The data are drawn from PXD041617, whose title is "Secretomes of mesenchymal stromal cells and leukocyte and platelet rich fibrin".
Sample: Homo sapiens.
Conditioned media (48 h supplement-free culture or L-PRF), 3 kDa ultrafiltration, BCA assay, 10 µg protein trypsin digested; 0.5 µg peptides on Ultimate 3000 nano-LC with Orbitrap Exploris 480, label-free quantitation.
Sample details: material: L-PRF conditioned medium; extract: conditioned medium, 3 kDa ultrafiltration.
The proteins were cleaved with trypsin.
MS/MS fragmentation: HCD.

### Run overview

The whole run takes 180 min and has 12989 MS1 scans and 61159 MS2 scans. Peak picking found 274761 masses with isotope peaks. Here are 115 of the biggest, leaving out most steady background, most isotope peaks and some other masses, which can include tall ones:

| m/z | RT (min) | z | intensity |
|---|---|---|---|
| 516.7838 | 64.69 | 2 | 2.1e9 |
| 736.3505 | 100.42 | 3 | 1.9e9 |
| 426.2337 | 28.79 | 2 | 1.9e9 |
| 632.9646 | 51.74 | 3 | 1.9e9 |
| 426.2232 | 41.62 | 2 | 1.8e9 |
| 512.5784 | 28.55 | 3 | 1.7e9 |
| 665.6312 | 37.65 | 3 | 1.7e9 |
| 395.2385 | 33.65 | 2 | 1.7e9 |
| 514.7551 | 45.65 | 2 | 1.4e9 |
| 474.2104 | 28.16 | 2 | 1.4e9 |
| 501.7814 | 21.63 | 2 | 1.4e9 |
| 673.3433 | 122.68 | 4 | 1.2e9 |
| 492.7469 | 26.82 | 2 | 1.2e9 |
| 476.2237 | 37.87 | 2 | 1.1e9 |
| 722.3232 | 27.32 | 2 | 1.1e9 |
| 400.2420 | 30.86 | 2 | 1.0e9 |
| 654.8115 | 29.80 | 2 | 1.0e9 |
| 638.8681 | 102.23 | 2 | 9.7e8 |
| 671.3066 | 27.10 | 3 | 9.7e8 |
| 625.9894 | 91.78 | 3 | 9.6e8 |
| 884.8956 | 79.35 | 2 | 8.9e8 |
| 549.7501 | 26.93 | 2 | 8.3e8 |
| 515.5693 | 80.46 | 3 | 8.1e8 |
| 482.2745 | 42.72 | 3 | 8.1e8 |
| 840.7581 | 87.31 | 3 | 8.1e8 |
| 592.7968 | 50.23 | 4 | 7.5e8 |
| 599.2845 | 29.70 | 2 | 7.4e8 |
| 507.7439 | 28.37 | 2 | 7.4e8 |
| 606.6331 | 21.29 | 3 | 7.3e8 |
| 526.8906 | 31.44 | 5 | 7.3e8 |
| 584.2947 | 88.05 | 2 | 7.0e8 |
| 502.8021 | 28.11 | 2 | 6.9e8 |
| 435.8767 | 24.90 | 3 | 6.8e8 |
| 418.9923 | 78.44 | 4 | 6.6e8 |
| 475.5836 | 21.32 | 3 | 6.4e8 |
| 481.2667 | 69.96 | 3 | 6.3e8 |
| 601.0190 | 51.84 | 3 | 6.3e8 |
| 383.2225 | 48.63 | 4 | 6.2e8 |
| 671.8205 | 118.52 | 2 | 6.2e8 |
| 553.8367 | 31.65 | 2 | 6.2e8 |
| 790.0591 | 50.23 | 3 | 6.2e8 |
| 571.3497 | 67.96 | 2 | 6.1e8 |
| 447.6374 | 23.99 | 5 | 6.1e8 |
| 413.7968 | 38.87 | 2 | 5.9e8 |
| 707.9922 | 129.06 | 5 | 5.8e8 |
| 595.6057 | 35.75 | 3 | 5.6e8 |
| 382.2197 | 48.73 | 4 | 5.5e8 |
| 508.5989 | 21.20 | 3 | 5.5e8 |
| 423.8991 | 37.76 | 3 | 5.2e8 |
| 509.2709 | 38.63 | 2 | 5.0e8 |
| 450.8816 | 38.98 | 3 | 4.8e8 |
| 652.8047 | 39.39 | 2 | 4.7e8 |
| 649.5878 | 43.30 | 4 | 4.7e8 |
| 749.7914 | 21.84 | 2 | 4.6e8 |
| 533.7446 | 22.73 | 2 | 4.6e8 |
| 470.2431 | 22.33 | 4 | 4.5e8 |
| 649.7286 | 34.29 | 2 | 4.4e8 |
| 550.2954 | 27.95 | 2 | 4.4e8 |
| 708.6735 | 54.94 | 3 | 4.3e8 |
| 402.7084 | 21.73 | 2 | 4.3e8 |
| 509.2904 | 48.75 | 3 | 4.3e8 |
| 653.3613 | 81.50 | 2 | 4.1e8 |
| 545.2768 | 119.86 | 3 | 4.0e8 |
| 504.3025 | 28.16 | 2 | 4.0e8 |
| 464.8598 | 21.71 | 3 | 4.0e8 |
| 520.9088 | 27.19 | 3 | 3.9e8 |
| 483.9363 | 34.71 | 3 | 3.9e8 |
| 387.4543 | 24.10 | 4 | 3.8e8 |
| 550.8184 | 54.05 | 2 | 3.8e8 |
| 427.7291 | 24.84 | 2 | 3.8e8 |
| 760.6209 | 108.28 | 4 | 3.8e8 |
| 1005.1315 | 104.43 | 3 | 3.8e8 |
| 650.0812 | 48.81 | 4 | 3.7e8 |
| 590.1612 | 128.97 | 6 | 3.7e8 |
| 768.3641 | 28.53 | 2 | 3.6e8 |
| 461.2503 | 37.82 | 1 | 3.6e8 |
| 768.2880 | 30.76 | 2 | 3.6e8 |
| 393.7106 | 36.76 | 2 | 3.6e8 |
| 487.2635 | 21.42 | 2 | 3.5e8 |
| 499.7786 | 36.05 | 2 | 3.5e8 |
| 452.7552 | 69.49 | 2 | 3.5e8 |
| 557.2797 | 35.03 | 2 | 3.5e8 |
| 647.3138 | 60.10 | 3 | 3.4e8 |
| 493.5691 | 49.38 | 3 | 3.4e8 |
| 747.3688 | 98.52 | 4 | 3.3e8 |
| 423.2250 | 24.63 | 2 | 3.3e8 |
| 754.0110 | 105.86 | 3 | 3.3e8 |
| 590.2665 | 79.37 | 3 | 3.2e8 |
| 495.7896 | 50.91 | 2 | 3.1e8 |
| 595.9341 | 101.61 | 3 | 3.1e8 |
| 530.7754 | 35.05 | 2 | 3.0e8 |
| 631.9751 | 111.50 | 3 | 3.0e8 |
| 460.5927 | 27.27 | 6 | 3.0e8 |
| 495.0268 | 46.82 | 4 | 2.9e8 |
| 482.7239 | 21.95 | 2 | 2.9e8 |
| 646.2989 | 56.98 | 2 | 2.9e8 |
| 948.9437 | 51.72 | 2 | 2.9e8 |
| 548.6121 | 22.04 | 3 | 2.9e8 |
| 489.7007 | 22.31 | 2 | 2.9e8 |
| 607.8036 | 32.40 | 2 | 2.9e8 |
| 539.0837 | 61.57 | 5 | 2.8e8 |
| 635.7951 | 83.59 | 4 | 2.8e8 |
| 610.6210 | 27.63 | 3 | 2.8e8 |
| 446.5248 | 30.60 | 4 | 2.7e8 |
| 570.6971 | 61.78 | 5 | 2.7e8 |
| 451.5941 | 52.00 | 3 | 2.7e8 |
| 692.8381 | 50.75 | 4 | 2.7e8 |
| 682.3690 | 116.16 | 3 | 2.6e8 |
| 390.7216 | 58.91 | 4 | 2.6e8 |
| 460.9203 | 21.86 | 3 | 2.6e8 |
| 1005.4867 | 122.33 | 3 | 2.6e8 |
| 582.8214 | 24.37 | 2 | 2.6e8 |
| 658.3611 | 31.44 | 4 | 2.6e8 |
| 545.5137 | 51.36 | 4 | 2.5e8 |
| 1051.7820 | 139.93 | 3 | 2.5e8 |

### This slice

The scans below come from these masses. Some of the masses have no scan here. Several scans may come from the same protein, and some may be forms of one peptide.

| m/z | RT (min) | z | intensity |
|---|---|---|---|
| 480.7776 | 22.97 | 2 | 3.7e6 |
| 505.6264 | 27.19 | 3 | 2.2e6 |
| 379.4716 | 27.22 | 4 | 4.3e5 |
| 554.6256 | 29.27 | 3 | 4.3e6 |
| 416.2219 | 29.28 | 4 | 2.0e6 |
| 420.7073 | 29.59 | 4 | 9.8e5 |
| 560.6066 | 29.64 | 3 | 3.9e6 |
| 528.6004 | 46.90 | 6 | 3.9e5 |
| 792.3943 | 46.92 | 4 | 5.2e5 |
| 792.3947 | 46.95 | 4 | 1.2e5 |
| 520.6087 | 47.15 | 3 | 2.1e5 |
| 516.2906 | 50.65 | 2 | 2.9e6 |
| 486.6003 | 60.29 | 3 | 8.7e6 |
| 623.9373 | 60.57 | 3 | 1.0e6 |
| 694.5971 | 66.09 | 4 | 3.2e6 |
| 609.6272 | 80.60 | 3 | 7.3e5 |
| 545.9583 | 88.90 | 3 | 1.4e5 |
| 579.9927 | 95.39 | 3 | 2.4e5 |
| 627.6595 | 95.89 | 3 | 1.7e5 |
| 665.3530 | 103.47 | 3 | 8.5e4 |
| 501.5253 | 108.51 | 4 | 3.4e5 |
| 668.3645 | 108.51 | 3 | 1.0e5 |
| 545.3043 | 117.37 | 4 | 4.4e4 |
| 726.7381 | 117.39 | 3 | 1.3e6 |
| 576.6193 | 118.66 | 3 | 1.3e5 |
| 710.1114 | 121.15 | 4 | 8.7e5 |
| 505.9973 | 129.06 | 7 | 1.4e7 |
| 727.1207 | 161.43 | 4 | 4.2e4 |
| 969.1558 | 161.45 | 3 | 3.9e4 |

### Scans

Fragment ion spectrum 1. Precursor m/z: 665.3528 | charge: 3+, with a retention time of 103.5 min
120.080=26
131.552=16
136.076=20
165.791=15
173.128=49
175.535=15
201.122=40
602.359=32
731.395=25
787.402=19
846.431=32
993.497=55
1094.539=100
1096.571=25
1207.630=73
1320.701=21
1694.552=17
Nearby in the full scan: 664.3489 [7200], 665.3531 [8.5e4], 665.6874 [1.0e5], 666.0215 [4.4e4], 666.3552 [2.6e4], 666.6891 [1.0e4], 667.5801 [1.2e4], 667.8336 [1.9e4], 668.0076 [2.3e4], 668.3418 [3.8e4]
Assigned peaks:
602.359	y5
731.395	y6 +E
846.431	y7 +D
993.497	y8 +F
1094.539	y9 +T
1207.630	y10 +L
1320.701	y11 +L
201.122	b2 +LS
173.128	a2
120.080	F immonium
Rank 1: LSGTSDLLLTFDEAEVRK
Certainty: fairly high
From: Vinculin (VCL, P18206)

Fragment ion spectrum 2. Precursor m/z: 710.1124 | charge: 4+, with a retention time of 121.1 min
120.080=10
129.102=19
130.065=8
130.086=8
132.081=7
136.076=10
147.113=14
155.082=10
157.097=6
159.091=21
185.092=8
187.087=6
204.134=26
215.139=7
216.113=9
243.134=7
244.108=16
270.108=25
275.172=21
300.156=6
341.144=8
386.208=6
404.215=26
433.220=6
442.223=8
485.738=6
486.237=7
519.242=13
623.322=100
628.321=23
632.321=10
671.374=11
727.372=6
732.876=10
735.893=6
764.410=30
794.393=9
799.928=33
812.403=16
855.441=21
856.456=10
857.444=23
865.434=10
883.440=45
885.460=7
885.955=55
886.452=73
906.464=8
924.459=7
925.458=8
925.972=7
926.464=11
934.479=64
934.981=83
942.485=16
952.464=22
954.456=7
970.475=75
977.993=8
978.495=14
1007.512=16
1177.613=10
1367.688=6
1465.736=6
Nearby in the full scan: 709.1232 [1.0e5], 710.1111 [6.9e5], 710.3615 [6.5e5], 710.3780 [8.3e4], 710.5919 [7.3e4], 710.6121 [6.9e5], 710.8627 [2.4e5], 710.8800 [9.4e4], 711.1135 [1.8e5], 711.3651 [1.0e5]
Assigned peaks:
147.113	y1 +K
204.134	y2 +G
275.172	y3 +A
404.215	y4 +E
519.242	y5 +D
632.321	y6 +L
671.374	y12++
735.893	y13++ +E
764.410	y14++ +G
799.928	y15++ +A
857.444	y16++ +D
885.955	y17++ +G
934.479	y18++ +P
623.322	y18+++
977.993	y19++ +S
865.434	y25+++
244.108	b2 +GW
628.321	b5 +LRD
812.403	b7 +PS
883.440	b8 +A
442.223	b8++
970.475	b9 +S
485.738	b9++
129.102	y1-H2O
130.086	y1-NH3
386.208	y4-H2O
925.972	y18-NH3++
794.393	b7-H2O
433.220	b8-H2O++
952.464	b9-H2O
216.113	a2
855.441	a8
155.082	internal PG
157.097	internal PS-CO
185.092	internal PS
270.108	internal PGD
341.144	internal PGDA
159.091	W immonium
486.237	b9++ iso1
886.452	y17++ iso1
934.981	y18++ iso1
978.495	y19++ iso1
Rank 1: GWLRDPSASPGDAGEQAIRQILDEAGK
Certainty: high
From: Vinculin (VCL, P18206)

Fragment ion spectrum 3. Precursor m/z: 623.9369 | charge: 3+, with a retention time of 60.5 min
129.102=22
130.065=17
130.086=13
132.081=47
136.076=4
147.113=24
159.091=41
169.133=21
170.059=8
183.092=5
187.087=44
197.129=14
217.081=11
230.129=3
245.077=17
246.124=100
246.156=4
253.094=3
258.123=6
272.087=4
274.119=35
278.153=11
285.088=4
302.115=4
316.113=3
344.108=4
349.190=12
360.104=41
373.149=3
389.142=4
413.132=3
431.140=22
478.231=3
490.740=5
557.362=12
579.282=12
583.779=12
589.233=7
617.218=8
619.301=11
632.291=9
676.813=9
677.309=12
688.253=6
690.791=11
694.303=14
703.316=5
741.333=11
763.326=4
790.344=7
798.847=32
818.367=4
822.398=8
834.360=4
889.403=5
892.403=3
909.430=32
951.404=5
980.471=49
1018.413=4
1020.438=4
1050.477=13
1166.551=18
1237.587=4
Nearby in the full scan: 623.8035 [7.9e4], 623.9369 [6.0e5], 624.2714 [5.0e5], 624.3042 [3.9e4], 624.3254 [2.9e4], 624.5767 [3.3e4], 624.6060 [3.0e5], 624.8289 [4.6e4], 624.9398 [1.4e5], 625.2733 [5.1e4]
Assigned peaks:
147.113	y1 +K
278.153	y2 +M
349.190	y3 +A
478.231	y4 +E
579.282	y5 +T
694.303	y6 +D
822.398	y7 +K
909.430	y8 +S
980.471	y9 +A
490.740	y9++
1166.551	y10 +W
583.779	y10++
1237.587	y11 +A
619.301	y11++
676.813	y12++ +D
741.333	y13++ +E
798.847	y14++ +D
274.119	b2 +SW
389.142	b3 +D
129.102	y1-H2O
130.086	y1-NH3
892.403	y8-NH3
246.124	a2
217.081	internal DT
230.129	internal AW-CO
245.077	internal DE
258.123	internal AW
302.115	internal WD
316.113	internal EDA
360.104	internal DED
373.149	internal DAW
431.140	internal DEDA
159.091	W immonium
Rank 1: SWDEDAWASKDTEAMK
Certainty: high
From: Vinculin (VCL, P18206)

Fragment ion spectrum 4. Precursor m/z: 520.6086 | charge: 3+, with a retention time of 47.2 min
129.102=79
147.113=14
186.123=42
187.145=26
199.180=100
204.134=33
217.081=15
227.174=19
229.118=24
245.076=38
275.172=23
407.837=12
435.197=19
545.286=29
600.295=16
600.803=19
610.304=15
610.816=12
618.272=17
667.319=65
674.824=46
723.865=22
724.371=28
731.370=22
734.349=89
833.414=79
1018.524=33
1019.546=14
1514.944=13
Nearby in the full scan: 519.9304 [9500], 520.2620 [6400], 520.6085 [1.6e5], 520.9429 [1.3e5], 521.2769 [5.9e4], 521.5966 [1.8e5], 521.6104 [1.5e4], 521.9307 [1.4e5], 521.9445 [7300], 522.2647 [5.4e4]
Assigned peaks:
147.113	y1 +K
204.134	y2 +G
275.172	y3 +A
435.197	y4 +C(+57.02)
734.349	y7 +GEL
833.414	y8 +V
1018.524	y10 +GK
545.286	y11++ +A
667.319	y13++ +DE
723.865	y14++ +L
227.174	b2 +IL
129.102	y1-H2O
186.123	y2-H2O
600.803	y12-H2O++
199.180	a2
217.081	internal DE-CO
229.118	internal LD
245.076	internal DE
724.371	y14++ iso1
Rank 1: ILDEAGKVGELC(+57.02)AGK
Certainty: high
From: Vinculin (VCL, P18206)

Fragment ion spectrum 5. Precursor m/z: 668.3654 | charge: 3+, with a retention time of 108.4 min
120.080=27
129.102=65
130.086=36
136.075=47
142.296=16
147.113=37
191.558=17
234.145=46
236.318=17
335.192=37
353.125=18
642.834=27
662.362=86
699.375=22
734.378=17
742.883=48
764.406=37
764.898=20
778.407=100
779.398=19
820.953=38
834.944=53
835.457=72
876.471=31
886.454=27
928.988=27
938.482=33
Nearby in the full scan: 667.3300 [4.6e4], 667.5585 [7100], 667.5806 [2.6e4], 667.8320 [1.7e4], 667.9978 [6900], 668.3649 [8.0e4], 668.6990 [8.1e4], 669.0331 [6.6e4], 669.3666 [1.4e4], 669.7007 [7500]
Assigned peaks:
147.113	y1 +K
234.145	y2 +S
335.192	y3 +T
642.834	b11++
699.375	b12++ +I
742.883	b13++ +S
778.407	b14++ +A
834.944	b15++ +L
928.988	b17++ +TS
129.102	y1-H2O
130.086	y1-NH3
734.378	b13-NH3++
876.471	b16-H2O++
662.362	precursor-H2O+++
Rank 1: ERDDILRSLGEISALTSK
Certainty: fairly high
From: Vinculin (VCL, P18206)

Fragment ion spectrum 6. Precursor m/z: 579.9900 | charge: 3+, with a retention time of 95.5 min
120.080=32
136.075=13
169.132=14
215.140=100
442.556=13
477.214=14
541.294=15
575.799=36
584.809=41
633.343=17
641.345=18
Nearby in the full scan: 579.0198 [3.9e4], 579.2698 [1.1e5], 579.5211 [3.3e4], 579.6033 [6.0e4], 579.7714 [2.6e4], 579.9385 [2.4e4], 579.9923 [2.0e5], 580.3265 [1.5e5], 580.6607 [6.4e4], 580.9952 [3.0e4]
Assigned peaks:
215.140	y2 +PV
541.294	b9++
584.809	b10++ +S
641.345	b11++ +I
575.799	b10-H2O++
169.132	a2
120.080	F immonium
Rank 1: PVFHTRTIESILEPV
Certainty: fairly high
From: Vinculin (VCL, P18206)

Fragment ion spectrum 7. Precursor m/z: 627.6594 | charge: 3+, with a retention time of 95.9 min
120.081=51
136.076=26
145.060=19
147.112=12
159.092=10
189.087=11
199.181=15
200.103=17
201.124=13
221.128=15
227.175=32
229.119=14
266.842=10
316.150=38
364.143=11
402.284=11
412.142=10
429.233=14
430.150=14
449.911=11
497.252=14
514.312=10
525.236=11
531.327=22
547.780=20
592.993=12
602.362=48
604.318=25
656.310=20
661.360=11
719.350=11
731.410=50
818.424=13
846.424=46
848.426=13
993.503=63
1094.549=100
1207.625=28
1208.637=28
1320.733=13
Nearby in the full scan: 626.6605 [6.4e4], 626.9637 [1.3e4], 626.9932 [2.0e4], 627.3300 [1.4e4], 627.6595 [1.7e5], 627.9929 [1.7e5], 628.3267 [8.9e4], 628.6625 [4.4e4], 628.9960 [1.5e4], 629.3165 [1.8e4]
Compared with scan 1, this peptide measures about 113.08 Da lighter. The peaks in common include that scan's y5, y6, y7, y8, y9 and y10.
Assigned peaks:
147.112	y1 +K
402.284	y3 +VR
531.327	y4 +E
602.362	y5 +A
731.410	y6 +E
846.424	y7 +D
993.503	y8 +F
497.252	y8++
1094.549	y9 +T
547.780	y9++
1207.625	y10 +L
604.318	y10++
1320.733	y11 +L
818.424	y14++ +SDL
145.060	b2 +SG
430.150	b5-H2O
189.087	internal TS
199.181	internal LL-CO
201.124	internal DL-CO
227.175	internal LL
229.119	internal DL
316.150	internal SDL
429.233	internal SDLL
120.081	F immonium
1208.637	y10 iso1
Rank 1: SGTSDLLLTFDEAEVRK
Certainty: high
From: Vinculin (VCL, P18206)

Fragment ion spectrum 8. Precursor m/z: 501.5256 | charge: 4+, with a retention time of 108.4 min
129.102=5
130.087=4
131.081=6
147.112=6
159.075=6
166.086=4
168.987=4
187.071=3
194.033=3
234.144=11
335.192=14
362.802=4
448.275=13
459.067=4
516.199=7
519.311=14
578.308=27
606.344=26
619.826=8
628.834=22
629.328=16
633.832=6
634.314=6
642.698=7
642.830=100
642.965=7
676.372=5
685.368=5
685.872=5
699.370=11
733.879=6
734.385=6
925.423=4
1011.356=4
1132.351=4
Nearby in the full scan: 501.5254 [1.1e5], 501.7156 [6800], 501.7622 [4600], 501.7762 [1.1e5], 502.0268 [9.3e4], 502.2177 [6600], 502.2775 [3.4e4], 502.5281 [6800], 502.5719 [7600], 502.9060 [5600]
The same neutral mass as scan 5, at another charge and at about the same time. The peaks in common include scan 5's b11++, b12++, y1, y2 and y3.
Assigned peaks:
147.112	y1 +K
234.144	y2 +S
335.192	y3 +T
448.275	y4 +L
519.311	y5 +A
606.344	y6 +S
516.199	b4
578.308	b10++
642.830	b11++ +E
699.370	b12++ +I
129.102	y1-H2O
130.087	y1-NH3
634.314	b11-NH3++
733.879	b13-H2O++
131.081	internal SA-CO
159.075	internal SA
187.071	internal GE
734.385	b13-H2O++ iso1
Rank 1: ERDDILRSLGEISALTSK
Certainty: high
From: Vinculin (VCL, P18206)

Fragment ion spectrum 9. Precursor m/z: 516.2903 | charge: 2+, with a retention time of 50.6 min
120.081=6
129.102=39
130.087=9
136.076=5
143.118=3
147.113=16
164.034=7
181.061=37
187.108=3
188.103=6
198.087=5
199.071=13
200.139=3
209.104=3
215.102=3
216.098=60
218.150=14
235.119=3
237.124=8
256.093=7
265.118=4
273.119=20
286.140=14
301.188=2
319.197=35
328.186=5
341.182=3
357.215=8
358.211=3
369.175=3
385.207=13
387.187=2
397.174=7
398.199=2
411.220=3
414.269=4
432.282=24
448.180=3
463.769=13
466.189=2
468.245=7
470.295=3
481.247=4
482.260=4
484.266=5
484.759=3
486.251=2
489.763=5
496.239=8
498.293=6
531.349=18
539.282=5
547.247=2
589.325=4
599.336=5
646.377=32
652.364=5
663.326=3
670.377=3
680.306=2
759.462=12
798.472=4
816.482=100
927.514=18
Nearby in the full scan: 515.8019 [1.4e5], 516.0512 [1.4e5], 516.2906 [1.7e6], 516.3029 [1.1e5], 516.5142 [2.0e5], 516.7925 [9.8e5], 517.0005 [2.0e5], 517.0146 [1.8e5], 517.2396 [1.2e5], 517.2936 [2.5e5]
Assigned peaks:
147.113	y1 +K
218.150	y2 +A
319.197	y3 +T
432.282	y4 +L
531.349	y5 +V
646.377	y6 +D
759.462	y7 +L
816.482	y8 +G
216.098	b2 +SQ
273.119	b3 +G
129.102	y1-H2O
130.087	y1-NH3
200.139	y2-H2O
301.188	y3-H2O
414.269	y4-H2O
798.472	y8-H2O
927.514	y9-NH3
463.769	y9-H2O++
198.087	b2-H2O
199.071	b2-NH3
256.093	b3-NH3
369.175	b4-NH3
188.103	a2
187.108	internal DV-CO
215.102	internal DV
286.140	internal GLD
328.186	internal LDV
385.207	internal GLDV
Rank 1: SQGLDVLTAK
Certainty: high
From: Vinculin (VCL, P18206)

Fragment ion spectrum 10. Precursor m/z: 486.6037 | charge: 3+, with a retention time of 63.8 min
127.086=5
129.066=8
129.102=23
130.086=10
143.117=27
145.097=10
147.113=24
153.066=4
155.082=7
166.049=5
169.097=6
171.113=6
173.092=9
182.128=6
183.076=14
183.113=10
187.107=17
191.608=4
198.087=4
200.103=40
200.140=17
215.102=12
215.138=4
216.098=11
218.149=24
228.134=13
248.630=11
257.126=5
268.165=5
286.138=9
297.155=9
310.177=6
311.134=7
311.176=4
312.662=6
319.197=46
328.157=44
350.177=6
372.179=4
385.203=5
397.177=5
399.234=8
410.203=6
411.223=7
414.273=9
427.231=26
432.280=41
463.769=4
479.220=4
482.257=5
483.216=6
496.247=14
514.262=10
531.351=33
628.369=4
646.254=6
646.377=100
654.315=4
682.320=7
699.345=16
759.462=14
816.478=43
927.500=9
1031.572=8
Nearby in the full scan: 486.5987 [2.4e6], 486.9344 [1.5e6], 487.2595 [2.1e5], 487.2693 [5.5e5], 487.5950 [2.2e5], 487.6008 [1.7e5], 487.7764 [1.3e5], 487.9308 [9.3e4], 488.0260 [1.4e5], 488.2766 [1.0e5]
Against scan 9, the neutral mass is about 426.22 Da heavier. Recurring here: that scan's y1, y2, y3, y4, y5, y6, y7 and y8. Shifted by that mass: scan 9's b3 to 699.345 (b7 here).
Assigned peaks:
147.113	y1 +K
218.149	y2 +A
319.197	y3 +T
432.280	y4 +L
531.351	y5 +V
646.377	y6 +D
759.462	y7 +L
816.478	y8 +G
1031.572	y10 +SQ
200.103	b2 +AQ
328.157	b3 +Q
427.231	b4 +V
514.262	b5 +S
699.345	b7 +QG
129.102	y1-H2O
130.086	y1-NH3
200.140	y2-H2O
414.273	y4-H2O
628.369	y6-H2O
463.769	y9-H2O++
183.076	b2-NH3
311.134	b3-NH3
410.203	b4-NH3
496.247	b5-H2O
682.320	b7-NH3
399.234	a4
143.117	internal GL-CO
145.097	internal TA-CO
155.082	internal TA-H2O
169.097	internal VS-H2O
171.113	internal GL
173.092	internal TA
187.107	internal VS
198.087	internal SQ-H2O
215.102	internal DV
215.138	internal LT
216.098	internal SQ
228.134	internal QV
257.126	internal QQ
286.138	internal GLD
Rank 1: AQQVSQGLDVLTAK
Certainty: high
From: Vinculin (VCL, P18206)

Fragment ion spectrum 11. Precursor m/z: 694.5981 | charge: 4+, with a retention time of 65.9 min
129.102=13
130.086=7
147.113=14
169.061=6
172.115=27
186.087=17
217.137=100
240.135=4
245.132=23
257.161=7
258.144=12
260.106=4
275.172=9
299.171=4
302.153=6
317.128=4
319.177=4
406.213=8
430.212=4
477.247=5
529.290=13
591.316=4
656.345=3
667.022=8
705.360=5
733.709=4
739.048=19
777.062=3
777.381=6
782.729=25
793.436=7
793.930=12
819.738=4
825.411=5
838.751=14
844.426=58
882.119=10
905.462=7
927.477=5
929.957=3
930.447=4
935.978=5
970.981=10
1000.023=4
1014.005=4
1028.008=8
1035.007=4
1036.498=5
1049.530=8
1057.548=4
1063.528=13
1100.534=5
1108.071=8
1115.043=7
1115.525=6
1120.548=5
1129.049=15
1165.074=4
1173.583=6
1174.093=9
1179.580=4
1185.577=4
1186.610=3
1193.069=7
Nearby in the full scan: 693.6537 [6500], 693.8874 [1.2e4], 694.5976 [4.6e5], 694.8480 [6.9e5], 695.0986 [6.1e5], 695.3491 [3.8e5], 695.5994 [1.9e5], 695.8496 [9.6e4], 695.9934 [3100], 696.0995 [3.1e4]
Assigned peaks:
147.113	y1 +K
275.172	y2 +Q
406.213	y3 +M
477.247	y4 +A
793.436	y15++
529.290	y15+++
591.316	y17+++ +AD
1000.023	y19++ +QV
667.022	y19+++
1057.548	y20++ +D
705.360	y20+++
1108.071	y21++ +T
739.048	y21+++
1173.583	y22++ +M
782.729	y22+++
825.411	y23+++ +Q
844.426	y24+++ +G
882.119	y25+++ +L
245.132	b2 +ML
302.153	b3 +G
430.212	b4 +Q
1100.534	b21++
1185.577	b23++ +VA
129.102	y1-H2O
130.086	y1-NH3
257.161	y2-H2O
258.144	y2-NH3
656.345	y6-NH3
1165.074	y22-NH3++
927.477	b17-H2O++
217.137	a2
186.087	internal GQ
260.106	internal QM
299.171	internal LGQ
317.128	internal GQM
1174.093	y22++ iso1
Rank 1: MLGQMTDQVADLRARGQGSSPVAMQK
Certainty: high
From: Vinculin (VCL, P18206)

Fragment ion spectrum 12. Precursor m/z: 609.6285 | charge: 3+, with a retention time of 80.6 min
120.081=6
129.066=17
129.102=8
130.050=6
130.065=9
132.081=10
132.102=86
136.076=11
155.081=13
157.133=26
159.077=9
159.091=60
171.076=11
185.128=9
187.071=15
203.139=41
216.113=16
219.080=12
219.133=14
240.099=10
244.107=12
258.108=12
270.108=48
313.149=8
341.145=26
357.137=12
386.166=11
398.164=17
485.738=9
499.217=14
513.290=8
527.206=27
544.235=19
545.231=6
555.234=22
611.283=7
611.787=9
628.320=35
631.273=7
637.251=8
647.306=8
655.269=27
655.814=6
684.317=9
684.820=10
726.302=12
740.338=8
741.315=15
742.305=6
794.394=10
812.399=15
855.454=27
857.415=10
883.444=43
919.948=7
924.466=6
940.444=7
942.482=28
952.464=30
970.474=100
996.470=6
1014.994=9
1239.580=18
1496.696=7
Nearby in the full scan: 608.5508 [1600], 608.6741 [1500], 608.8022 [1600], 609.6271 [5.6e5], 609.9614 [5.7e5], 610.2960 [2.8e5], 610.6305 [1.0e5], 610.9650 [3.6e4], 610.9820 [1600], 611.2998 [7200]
Relative to scan 2, the neutral mass is about 1010.56 Da lighter. Shared peaks include scan 2's b2, b5, b7, b8, b9 and b9++.
Assigned peaks:
132.102	y1 +I
203.139	y2 +A
857.415	y9
244.107	b2 +GW
513.290	b4 +LR
628.320	b5 +D
812.399	b7 +PS
883.444	b8 +A
970.474	b9 +S
485.738	b9++
1239.580	b12 +PGD
655.814	b13++ +A
684.317	b14++ +G
1496.696	b15 +E
185.128	y2-H2O
611.283	b5-NH3
794.394	b7-H2O
952.464	b9-H2O
611.787	b12-NH3++
647.306	b13-NH3++
740.338	b15-NH3++
216.113	a2
942.482	a9
129.066	internal AG
155.081	internal PG
159.077	internal SA
187.071	internal DA
240.099	internal EQ-H2O
258.108	internal EQ
270.108	internal PGD
313.149	internal ASPG
341.145	internal PGDA
357.137	internal SPGD
386.166	internal AGEQ
398.164	internal PGDAG
527.206	internal PGDAGE
159.091	W immonium
684.820	b14++ iso1
Rank 1: GWLRDPSASPGDAGEQAI
Certainty: high
From: Vinculin (VCL, P18206)

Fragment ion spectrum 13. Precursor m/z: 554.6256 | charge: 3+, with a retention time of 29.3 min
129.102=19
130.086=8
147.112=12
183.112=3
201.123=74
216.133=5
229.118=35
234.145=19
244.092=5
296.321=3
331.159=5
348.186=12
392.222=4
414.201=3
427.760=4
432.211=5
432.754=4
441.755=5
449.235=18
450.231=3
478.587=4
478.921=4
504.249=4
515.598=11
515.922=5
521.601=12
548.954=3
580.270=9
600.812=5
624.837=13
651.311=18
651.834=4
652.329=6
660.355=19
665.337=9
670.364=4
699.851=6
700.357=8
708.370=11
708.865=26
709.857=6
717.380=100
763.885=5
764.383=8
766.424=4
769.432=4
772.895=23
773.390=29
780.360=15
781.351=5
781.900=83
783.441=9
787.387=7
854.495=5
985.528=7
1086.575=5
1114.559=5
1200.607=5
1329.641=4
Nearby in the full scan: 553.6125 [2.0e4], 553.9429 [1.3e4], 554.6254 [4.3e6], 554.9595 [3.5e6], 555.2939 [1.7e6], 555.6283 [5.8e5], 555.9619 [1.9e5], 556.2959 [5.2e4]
Assigned peaks:
147.112	y1 +K
234.145	y2 +S
348.186	y3 +N
449.235	y4 +T
580.270	y5 +M
651.311	y6 +A
780.360	y7 +E
624.837	y11++
660.355	y12++ +A
717.380	y13++ +N
478.587	y13+++
781.900	y14++ +E
521.601	y14+++
229.118	b2 +VE
414.201	b4 +NA
769.432	b7 +ARK
441.755	b8++ +L
129.102	y1-H2O
130.086	y1-NH3
216.133	y2-H2O
331.159	y3-NH3
432.211	y4-NH3
708.370	y13-H2O++
708.865	y13-NH3++
772.895	y14-H2O++
773.390	y14-NH3++
432.754	b8-H2O++
201.123	a2
548.954	precursor-NH3+++
244.092	internal EN
478.921	y13+++ iso1
Rank 1: VENAARKLEAMTNSK
Certainty: high
From: Vinculin (VCL, P18206)

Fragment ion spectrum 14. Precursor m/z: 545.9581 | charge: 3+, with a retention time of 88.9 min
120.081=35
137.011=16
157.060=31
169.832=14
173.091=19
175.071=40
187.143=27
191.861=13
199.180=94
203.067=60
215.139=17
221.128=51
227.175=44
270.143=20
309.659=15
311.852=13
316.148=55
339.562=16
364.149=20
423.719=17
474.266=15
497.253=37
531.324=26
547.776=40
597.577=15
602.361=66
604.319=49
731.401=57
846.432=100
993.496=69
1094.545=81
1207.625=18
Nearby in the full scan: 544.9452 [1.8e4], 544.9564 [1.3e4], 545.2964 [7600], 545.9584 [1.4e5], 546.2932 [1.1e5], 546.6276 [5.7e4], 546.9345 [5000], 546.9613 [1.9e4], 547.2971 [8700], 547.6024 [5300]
Compared with scan 7, this peptide measures about 245.10 Da lighter. Shared peaks include that scan's y6, y7, y8, y8++, y9, y9++, y10 and y10++.
Assigned peaks:
531.324	y4
602.361	y5 +A
731.401	y6 +E
846.432	y7 +D
423.719	y7++
993.496	y8 +F
497.253	y8++
1094.545	y9 +T
547.776	y9++
1207.625	y10 +L
604.319	y10++
203.067	b2 +SD
316.148	b3 +L
175.071	a2
187.143	internal LT-CO
199.180	internal LL-CO
215.139	internal LT
227.175	internal LL
364.149	internal TFD
120.081	F immonium
Rank 1: SDLLLTFDEAEVRK
Certainty: high
From: Vinculin (VCL, P18206)

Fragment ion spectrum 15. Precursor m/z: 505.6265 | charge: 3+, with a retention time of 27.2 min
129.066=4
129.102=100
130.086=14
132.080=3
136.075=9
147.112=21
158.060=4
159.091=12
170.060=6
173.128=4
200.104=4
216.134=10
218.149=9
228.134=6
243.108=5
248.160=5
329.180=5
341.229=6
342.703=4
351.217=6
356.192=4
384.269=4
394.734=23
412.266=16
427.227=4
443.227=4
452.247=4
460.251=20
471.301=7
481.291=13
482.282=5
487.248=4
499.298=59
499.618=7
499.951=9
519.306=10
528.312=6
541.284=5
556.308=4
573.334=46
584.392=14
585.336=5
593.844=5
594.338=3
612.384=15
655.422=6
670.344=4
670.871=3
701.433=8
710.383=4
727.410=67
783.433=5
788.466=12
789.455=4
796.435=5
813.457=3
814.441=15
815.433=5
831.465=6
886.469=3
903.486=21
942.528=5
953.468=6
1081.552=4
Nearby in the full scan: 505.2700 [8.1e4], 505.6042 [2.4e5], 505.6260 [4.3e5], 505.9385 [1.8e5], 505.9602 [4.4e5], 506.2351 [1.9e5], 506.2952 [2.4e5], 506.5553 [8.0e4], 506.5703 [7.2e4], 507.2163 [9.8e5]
Assigned peaks:
147.112	y1 +K
218.149	y2 +A
460.251	y4 +NQ
573.334	y5 +L
701.433	y6 +K
351.217	y6++
788.466	y7 +S
394.734	y7++
903.486	y8 +D
452.247	y8++
341.229	b3 +RAL
412.266	b4 +A
499.298	b5 +S
612.384	b6 +I
727.410	b7 +D
814.441	b8 +S
942.528	b9 +K
528.312	b10++ +L
585.336	b11++ +N
129.102	y1-H2O
130.086	y1-NH3
329.180	y3-NH3
443.227	y4-NH3
556.308	y5-NH3
342.703	y6-NH3++
886.469	y8-NH3
481.291	b5-H2O
710.383	b7-NH3
796.435	b8-H2O
519.306	b10-H2O++
384.269	a4
471.301	a5
499.618	precursor-H2O+++
499.951	precursor-NH3+++
200.104	internal QA
216.134	internal SK
228.134	internal LN
243.108	internal NQ
356.192	internal LNQ
427.227	internal LNQA
Rank 1: RALASIDSKLNQAK
Certainty: high
From: Vinculin (VCL, P18206)

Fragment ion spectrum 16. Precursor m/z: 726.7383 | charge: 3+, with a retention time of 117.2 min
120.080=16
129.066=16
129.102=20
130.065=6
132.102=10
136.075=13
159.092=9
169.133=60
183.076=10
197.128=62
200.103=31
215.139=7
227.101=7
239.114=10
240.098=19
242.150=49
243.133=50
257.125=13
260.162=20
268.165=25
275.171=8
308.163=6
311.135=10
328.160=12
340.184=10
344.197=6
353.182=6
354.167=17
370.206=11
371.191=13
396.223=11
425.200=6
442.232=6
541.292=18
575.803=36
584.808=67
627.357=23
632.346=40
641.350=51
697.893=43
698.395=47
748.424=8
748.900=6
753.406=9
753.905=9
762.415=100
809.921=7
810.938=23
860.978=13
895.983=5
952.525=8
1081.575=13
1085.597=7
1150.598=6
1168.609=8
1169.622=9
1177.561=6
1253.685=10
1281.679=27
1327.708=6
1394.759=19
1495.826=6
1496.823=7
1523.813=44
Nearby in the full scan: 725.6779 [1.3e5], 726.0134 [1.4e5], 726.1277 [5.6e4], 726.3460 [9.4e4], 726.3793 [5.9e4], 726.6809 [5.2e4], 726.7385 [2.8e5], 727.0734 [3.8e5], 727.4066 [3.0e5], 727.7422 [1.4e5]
Against scan 6, this peptide measures about 440.24 Da heavier. Recurring here: that scan's b9++, b10++ and b11++.
Assigned peaks:
132.102	y1 +I
260.162	y2 +Q
197.128	b2 +PV
344.197	b3 +F
952.525	b8
1081.575	b9 +E
541.292	b9++
1168.609	b10 +S
584.808	b10++
1281.679	b11 +I
641.350	b11++
1394.759	b12 +L
697.893	b12++
1523.813	b13 +E
762.415	b13++
810.938	b14++ +P
895.983	b16++ +VA
242.150	y2-H2O
243.133	y2-NH3
370.206	y3-H2O
371.191	y3-NH3
442.232	y4-NH3
1150.598	b10-H2O
575.803	b10-H2O++
632.346	b11-H2O++
753.406	b13-H2O++
753.905	b13-NH3++
169.133	a2
1495.826	a13
200.103	internal AQ
215.139	internal TI
227.101	internal EP
239.114	internal HT
257.125	internal QQ
268.165	internal PVA
328.160	internal AQQ
340.184	internal LEP
396.223	internal PVAQ
120.080	F immonium
698.395	b12++ iso1
1169.622	b10 iso1
1496.823	a13 iso1
Rank 1: PVFHTRTIESILEPVAQQI
Certainty: high
From: Vinculin (VCL, P18206)

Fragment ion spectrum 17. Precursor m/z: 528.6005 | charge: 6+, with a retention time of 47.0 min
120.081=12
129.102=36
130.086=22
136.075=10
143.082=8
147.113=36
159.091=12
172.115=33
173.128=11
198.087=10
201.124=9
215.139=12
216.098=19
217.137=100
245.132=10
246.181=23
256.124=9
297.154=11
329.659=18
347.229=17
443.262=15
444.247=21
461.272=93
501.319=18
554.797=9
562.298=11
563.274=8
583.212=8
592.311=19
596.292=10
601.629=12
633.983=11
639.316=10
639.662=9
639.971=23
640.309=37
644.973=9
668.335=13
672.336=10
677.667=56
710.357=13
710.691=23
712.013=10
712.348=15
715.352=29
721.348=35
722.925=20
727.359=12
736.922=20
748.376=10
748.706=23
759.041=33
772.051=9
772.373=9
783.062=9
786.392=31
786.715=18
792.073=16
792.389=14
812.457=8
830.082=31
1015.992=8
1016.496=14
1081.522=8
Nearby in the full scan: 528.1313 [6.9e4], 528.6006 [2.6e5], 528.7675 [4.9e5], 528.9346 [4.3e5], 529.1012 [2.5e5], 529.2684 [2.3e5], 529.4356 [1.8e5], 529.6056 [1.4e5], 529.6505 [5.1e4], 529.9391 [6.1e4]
Assigned peaks:
147.113	y1 +K
246.181	y2 +V
347.229	y3 +T
461.272	y4 +N
592.311	y5 +M
245.132	b2 +MI
1015.992	b16++
677.667	b16+++
1081.522	b17++ +M
721.348	b17+++
759.041	b18+++ +L
792.073	b19+++ +V
830.082	b20+++ +N
129.102	y1-H2O
130.086	y1-NH3
443.262	y4-H2O
444.247	y4-NH3
563.274	b9-H2O++
217.137	a2
792.389	precursor++++
173.128	internal TV-CO
198.087	internal NT-H2O
201.124	internal TV
215.139	internal LT
216.098	internal NT
1016.496	b16++ iso1
Rank 1: MIDERQQELTHQEHRVMLVNSMNTVK
Certainty: fairly high
From: Vinculin (VCL, P18206)

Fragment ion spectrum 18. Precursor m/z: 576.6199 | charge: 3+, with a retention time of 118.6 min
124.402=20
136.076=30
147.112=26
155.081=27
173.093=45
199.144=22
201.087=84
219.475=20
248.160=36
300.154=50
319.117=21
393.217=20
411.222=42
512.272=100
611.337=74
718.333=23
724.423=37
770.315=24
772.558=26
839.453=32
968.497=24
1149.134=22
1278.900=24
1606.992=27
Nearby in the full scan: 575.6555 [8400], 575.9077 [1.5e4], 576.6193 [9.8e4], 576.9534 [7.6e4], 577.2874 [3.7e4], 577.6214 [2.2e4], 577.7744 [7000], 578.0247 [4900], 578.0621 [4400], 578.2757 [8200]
Assigned peaks:
147.112	y1 +K
248.160	y2 +T
411.222	y3 +Y
512.272	y4 +T
611.337	y5 +V
724.423	y6 +L
839.453	y7 +D
968.497	y8 +E
201.087	b2 +AE
300.154	b3 +V
173.093	a2
199.144	internal VV
136.076	Y immonium
Rank 1: AEVVETMEDLVTYTK
Certainty: high
From: Vinculin (VCL, P18206)

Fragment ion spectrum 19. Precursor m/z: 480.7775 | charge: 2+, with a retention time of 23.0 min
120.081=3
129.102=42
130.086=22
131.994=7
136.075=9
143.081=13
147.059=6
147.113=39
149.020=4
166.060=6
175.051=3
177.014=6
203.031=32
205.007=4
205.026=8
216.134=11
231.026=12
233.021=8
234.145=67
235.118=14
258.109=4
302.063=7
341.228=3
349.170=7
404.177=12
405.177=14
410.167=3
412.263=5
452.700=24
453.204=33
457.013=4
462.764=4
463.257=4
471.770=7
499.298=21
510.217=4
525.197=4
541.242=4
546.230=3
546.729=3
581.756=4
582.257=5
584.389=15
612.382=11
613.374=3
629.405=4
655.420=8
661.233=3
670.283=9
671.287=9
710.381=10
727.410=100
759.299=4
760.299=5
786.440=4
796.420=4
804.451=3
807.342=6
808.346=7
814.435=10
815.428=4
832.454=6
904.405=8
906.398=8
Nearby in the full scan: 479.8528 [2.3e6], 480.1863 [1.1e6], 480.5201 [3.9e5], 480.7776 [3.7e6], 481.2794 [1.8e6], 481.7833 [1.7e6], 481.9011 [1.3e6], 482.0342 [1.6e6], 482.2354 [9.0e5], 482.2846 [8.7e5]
Compared with scan 15, the neutral mass is about 554.32 Da lighter. Shared peaks include that scan's b3, b4, b5, b6, b7, b8 and y1. Shifted by that mass: scan 15's y7 to 234.145 (y2 here), y8 to 349.170 (y3 here).
Assigned peaks:
147.113	y1 +K
234.145	y2 +S
349.170	y3 +D
804.451	y8
341.228	b3 +RAL
412.263	b4 +A
499.298	b5 +S
612.382	b6 +I
727.410	b7 +D
814.435	b8 +S
129.102	y1-H2O
130.086	y1-NH3
216.134	y2-H2O
786.440	y8-H2O
710.381	b7-NH3
796.420	b8-H2O
584.389	a6
471.770	precursor-H2O++
Rank 1: RALASIDSK
Certainty: high
From: Vinculin (VCL, P18206)

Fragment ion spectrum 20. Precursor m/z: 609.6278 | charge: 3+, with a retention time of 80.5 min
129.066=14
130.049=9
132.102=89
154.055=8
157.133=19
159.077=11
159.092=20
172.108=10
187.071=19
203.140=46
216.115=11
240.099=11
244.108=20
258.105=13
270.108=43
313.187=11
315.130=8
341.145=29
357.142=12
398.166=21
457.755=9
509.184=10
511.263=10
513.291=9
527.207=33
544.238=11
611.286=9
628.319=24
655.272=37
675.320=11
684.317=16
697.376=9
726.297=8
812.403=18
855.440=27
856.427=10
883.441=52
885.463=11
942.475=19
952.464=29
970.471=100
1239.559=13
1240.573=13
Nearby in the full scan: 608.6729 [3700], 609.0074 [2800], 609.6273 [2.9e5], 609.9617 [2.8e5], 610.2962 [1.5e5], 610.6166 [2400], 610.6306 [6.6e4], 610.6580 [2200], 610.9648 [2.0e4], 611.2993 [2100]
The same precursor as scan 12 and at about the same time. Recurring here: that scan's b4, b5, b7, b8, b9, b14++, y1 and y2.
Assigned peaks:
132.102	y1 +I
203.140	y2 +A
244.108	b2 +GW
513.291	b4 +LR
628.319	b5 +D
812.403	b7 +PS
883.441	b8 +A
970.471	b9 +S
684.317	b14++
313.187	y3-H2O
611.286	b5-NH3
952.464	b9-H2O
675.320	b14-H2O++
216.115	a2
855.440	a8
942.475	a9
129.066	internal AG
159.077	internal SA
187.071	internal DA
270.108	internal PGD
315.130	internal GEQ
341.145	internal PGDA
357.142	internal SPGD
398.166	internal PGDAG
527.207	internal PGDAGE
159.092	W immonium
Rank 1: GWLRDPSASPGDAGEQAI
Certainty: high
From: Vinculin (VCL, P18206)

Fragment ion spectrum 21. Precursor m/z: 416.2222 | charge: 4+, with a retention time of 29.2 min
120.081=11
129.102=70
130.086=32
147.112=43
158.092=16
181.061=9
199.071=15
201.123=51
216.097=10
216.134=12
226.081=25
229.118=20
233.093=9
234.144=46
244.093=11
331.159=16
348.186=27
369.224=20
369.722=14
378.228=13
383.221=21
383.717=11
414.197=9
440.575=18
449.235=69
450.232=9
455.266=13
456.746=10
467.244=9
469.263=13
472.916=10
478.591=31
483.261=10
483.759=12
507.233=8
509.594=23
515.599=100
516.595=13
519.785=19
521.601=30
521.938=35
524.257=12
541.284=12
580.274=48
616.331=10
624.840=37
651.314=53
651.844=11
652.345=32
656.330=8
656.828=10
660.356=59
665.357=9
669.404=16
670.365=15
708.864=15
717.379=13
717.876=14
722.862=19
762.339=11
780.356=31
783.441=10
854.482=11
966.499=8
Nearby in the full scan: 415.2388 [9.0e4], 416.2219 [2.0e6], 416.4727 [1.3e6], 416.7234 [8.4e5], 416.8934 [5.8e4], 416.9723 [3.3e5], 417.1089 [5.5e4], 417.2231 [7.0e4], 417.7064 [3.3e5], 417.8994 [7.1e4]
The same neutral mass as scan 13, in a different charge state and at about the same time. The peaks in common include that scan's y5, y6, y7, y11++, y12++, y13++, y13+++ and y14+++.
Assigned peaks:
147.112	y1 +K
234.144	y2 +S
348.186	y3 +N
449.235	y4 +T
580.274	y5 +M
651.314	y6 +A
780.356	y7 +E
624.840	y11++
660.356	y12++ +A
440.575	y12+++
717.379	y13++ +N
478.591	y13+++
521.601	y14+++ +E
229.118	b2 +VE
414.197	b4 +NA
129.102	y1-H2O
130.086	y1-NH3
216.134	y2-H2O
331.159	y3-NH3
762.339	y7-H2O
616.331	y11-NH3++
651.844	y12-NH3++
708.864	y13-NH3++
201.123	a2
216.097	internal TN
226.081	internal EN-H2O
233.093	internal MT
244.093	internal EN
521.938	y14+++ iso1
717.876	y13++ iso1
Rank 1: VENAARKLEAMTNSK
Certainty: high
From: Vinculin (VCL, P18206)

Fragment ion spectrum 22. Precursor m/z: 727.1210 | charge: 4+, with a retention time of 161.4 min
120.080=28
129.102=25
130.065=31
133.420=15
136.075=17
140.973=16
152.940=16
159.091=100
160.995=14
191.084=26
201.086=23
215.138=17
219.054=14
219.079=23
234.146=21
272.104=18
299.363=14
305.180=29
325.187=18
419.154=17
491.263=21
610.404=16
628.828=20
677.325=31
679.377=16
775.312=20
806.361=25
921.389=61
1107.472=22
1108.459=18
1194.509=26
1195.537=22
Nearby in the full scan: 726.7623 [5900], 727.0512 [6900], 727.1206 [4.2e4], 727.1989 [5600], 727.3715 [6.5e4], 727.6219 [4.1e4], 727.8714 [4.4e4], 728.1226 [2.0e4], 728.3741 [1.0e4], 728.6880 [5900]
Assigned peaks:
234.146	y2 +SK
305.180	y3 +A
491.263	y4 +W
677.325	y6 +DA
806.361	y7 +E
921.389	y8 +D
1107.472	y9 +W
1194.509	y10 +S
219.079	b2 +MS
419.154	b4 +AE
628.828	b11++
129.102	y1-H2O
272.104	b3-H2O
191.084	a2
201.086	internal AE
215.138	internal LT
159.091	W immonium
Rank 1: MSAEINEIIRVLQLTSWDEDAWASK
Certainty: fairly high
From: Vinculin (VCL, P18206)

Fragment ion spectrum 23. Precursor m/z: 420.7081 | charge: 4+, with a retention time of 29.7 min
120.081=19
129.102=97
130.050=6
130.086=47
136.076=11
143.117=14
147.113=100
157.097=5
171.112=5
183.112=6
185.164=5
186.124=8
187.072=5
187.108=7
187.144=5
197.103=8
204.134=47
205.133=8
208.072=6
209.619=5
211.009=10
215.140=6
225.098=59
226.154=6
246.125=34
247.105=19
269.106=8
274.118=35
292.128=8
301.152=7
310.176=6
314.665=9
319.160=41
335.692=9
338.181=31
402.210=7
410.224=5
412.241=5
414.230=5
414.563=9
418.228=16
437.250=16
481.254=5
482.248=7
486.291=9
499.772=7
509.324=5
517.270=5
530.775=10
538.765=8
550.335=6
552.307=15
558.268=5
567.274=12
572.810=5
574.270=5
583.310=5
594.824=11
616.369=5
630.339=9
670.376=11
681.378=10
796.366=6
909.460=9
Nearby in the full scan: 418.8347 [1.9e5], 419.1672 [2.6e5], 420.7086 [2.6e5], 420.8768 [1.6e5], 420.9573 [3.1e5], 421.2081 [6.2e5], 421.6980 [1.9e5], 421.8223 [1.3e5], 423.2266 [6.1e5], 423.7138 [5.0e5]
Assigned peaks:
147.113	y1 +K
204.134	y2 +G
319.160	y3 +D
418.228	y4 +V
209.619	y4++
225.098	b2 +SH
338.181	b3 +L
437.250	b4 +V
550.335	b5 +I
681.378	b6 +M
538.765	b9++ +HEE
567.274	b10++ +G
129.102	y1-H2O
130.086	y1-NH3
186.124	y2-H2O
187.108	y2-NH3
301.152	y3-H2O
558.268	b10-H2O++
197.103	a2
187.072	internal EG
269.106	internal MH
Rank 1: SHLVIMHEEGEVDGK
Certainty: high
From: Vinculin (VCL, P18206)

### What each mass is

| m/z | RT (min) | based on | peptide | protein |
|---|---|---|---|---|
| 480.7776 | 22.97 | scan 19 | RALASIDSK | VCL |
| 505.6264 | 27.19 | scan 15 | RALASIDSKLNQAK | VCL |
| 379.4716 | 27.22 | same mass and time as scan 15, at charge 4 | RALASIDSKLNQAK | VCL |
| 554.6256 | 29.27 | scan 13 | VENAARKLEAMTNSK | VCL |
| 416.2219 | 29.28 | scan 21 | VENAARKLEAMTNSK | VCL |
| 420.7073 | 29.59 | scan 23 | SHLVIMHEEGEVDGK | VCL |
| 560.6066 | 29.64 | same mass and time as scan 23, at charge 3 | SHLVIMHEEGEVDGK | VCL |
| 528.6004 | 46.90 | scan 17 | MIDERQQELTHQEHRVMLVNSMNTVK | VCL |
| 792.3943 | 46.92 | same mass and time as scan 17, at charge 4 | MIDERQQELTHQEHRVMLVNSMNTVK | VCL |
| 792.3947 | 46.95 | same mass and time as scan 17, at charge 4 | MIDERQQELTHQEHRVMLVNSMNTVK | VCL |
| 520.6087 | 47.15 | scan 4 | ILDEAGKVGELC(+57.02)AGK | VCL |
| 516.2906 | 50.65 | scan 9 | SQGLDVLTAK | VCL |
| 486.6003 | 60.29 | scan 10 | AQQVSQGLDVLTAK | VCL |
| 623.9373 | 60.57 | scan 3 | SWDEDAWASKDTEAMK | VCL |
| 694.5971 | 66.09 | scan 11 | MLGQMTDQVADLRARGQGSSPVAMQK | VCL |
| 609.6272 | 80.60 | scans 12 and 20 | GWLRDPSASPGDAGEQAI | VCL |
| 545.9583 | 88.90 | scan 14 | SDLLLTFDEAEVRK | VCL |
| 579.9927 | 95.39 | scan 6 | PVFHTRTIESILEPV | VCL |
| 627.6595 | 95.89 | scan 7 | SGTSDLLLTFDEAEVRK | VCL |
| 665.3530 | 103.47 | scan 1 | LSGTSDLLLTFDEAEVRK | VCL |
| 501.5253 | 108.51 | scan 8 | ERDDILRSLGEISALTSK | VCL |
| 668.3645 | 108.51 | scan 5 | ERDDILRSLGEISALTSK | VCL |
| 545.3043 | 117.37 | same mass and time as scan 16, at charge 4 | PVFHTRTIESILEPVAQQI | VCL |
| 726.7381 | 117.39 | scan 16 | PVFHTRTIESILEPVAQQI | VCL |
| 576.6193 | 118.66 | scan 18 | AEVVETMEDLVTYTK | VCL |
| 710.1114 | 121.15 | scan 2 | GWLRDPSASPGDAGEQAIRQILDEAGK | VCL |
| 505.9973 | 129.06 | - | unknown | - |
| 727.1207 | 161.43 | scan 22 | MSAEINEIIRVLQLTSWDEDAWASK | VCL |
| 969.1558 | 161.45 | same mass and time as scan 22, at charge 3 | MSAEINEIIRVLQLTSWDEDAWASK | VCL |

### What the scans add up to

- Scans 1, 2, 3, 4, 5, 6, 7, 8, 9, 10, 11, 12, 13, 14, 15, 16, 17, 18, 19, 20, 21, 22 and 23: 20 peptides of Vinculin (VCL, P18206). These scans cover residues 2-35, 116-133, 148-162, 174-199, 237-316, 327-381 and 427-444 of its 1134 residues.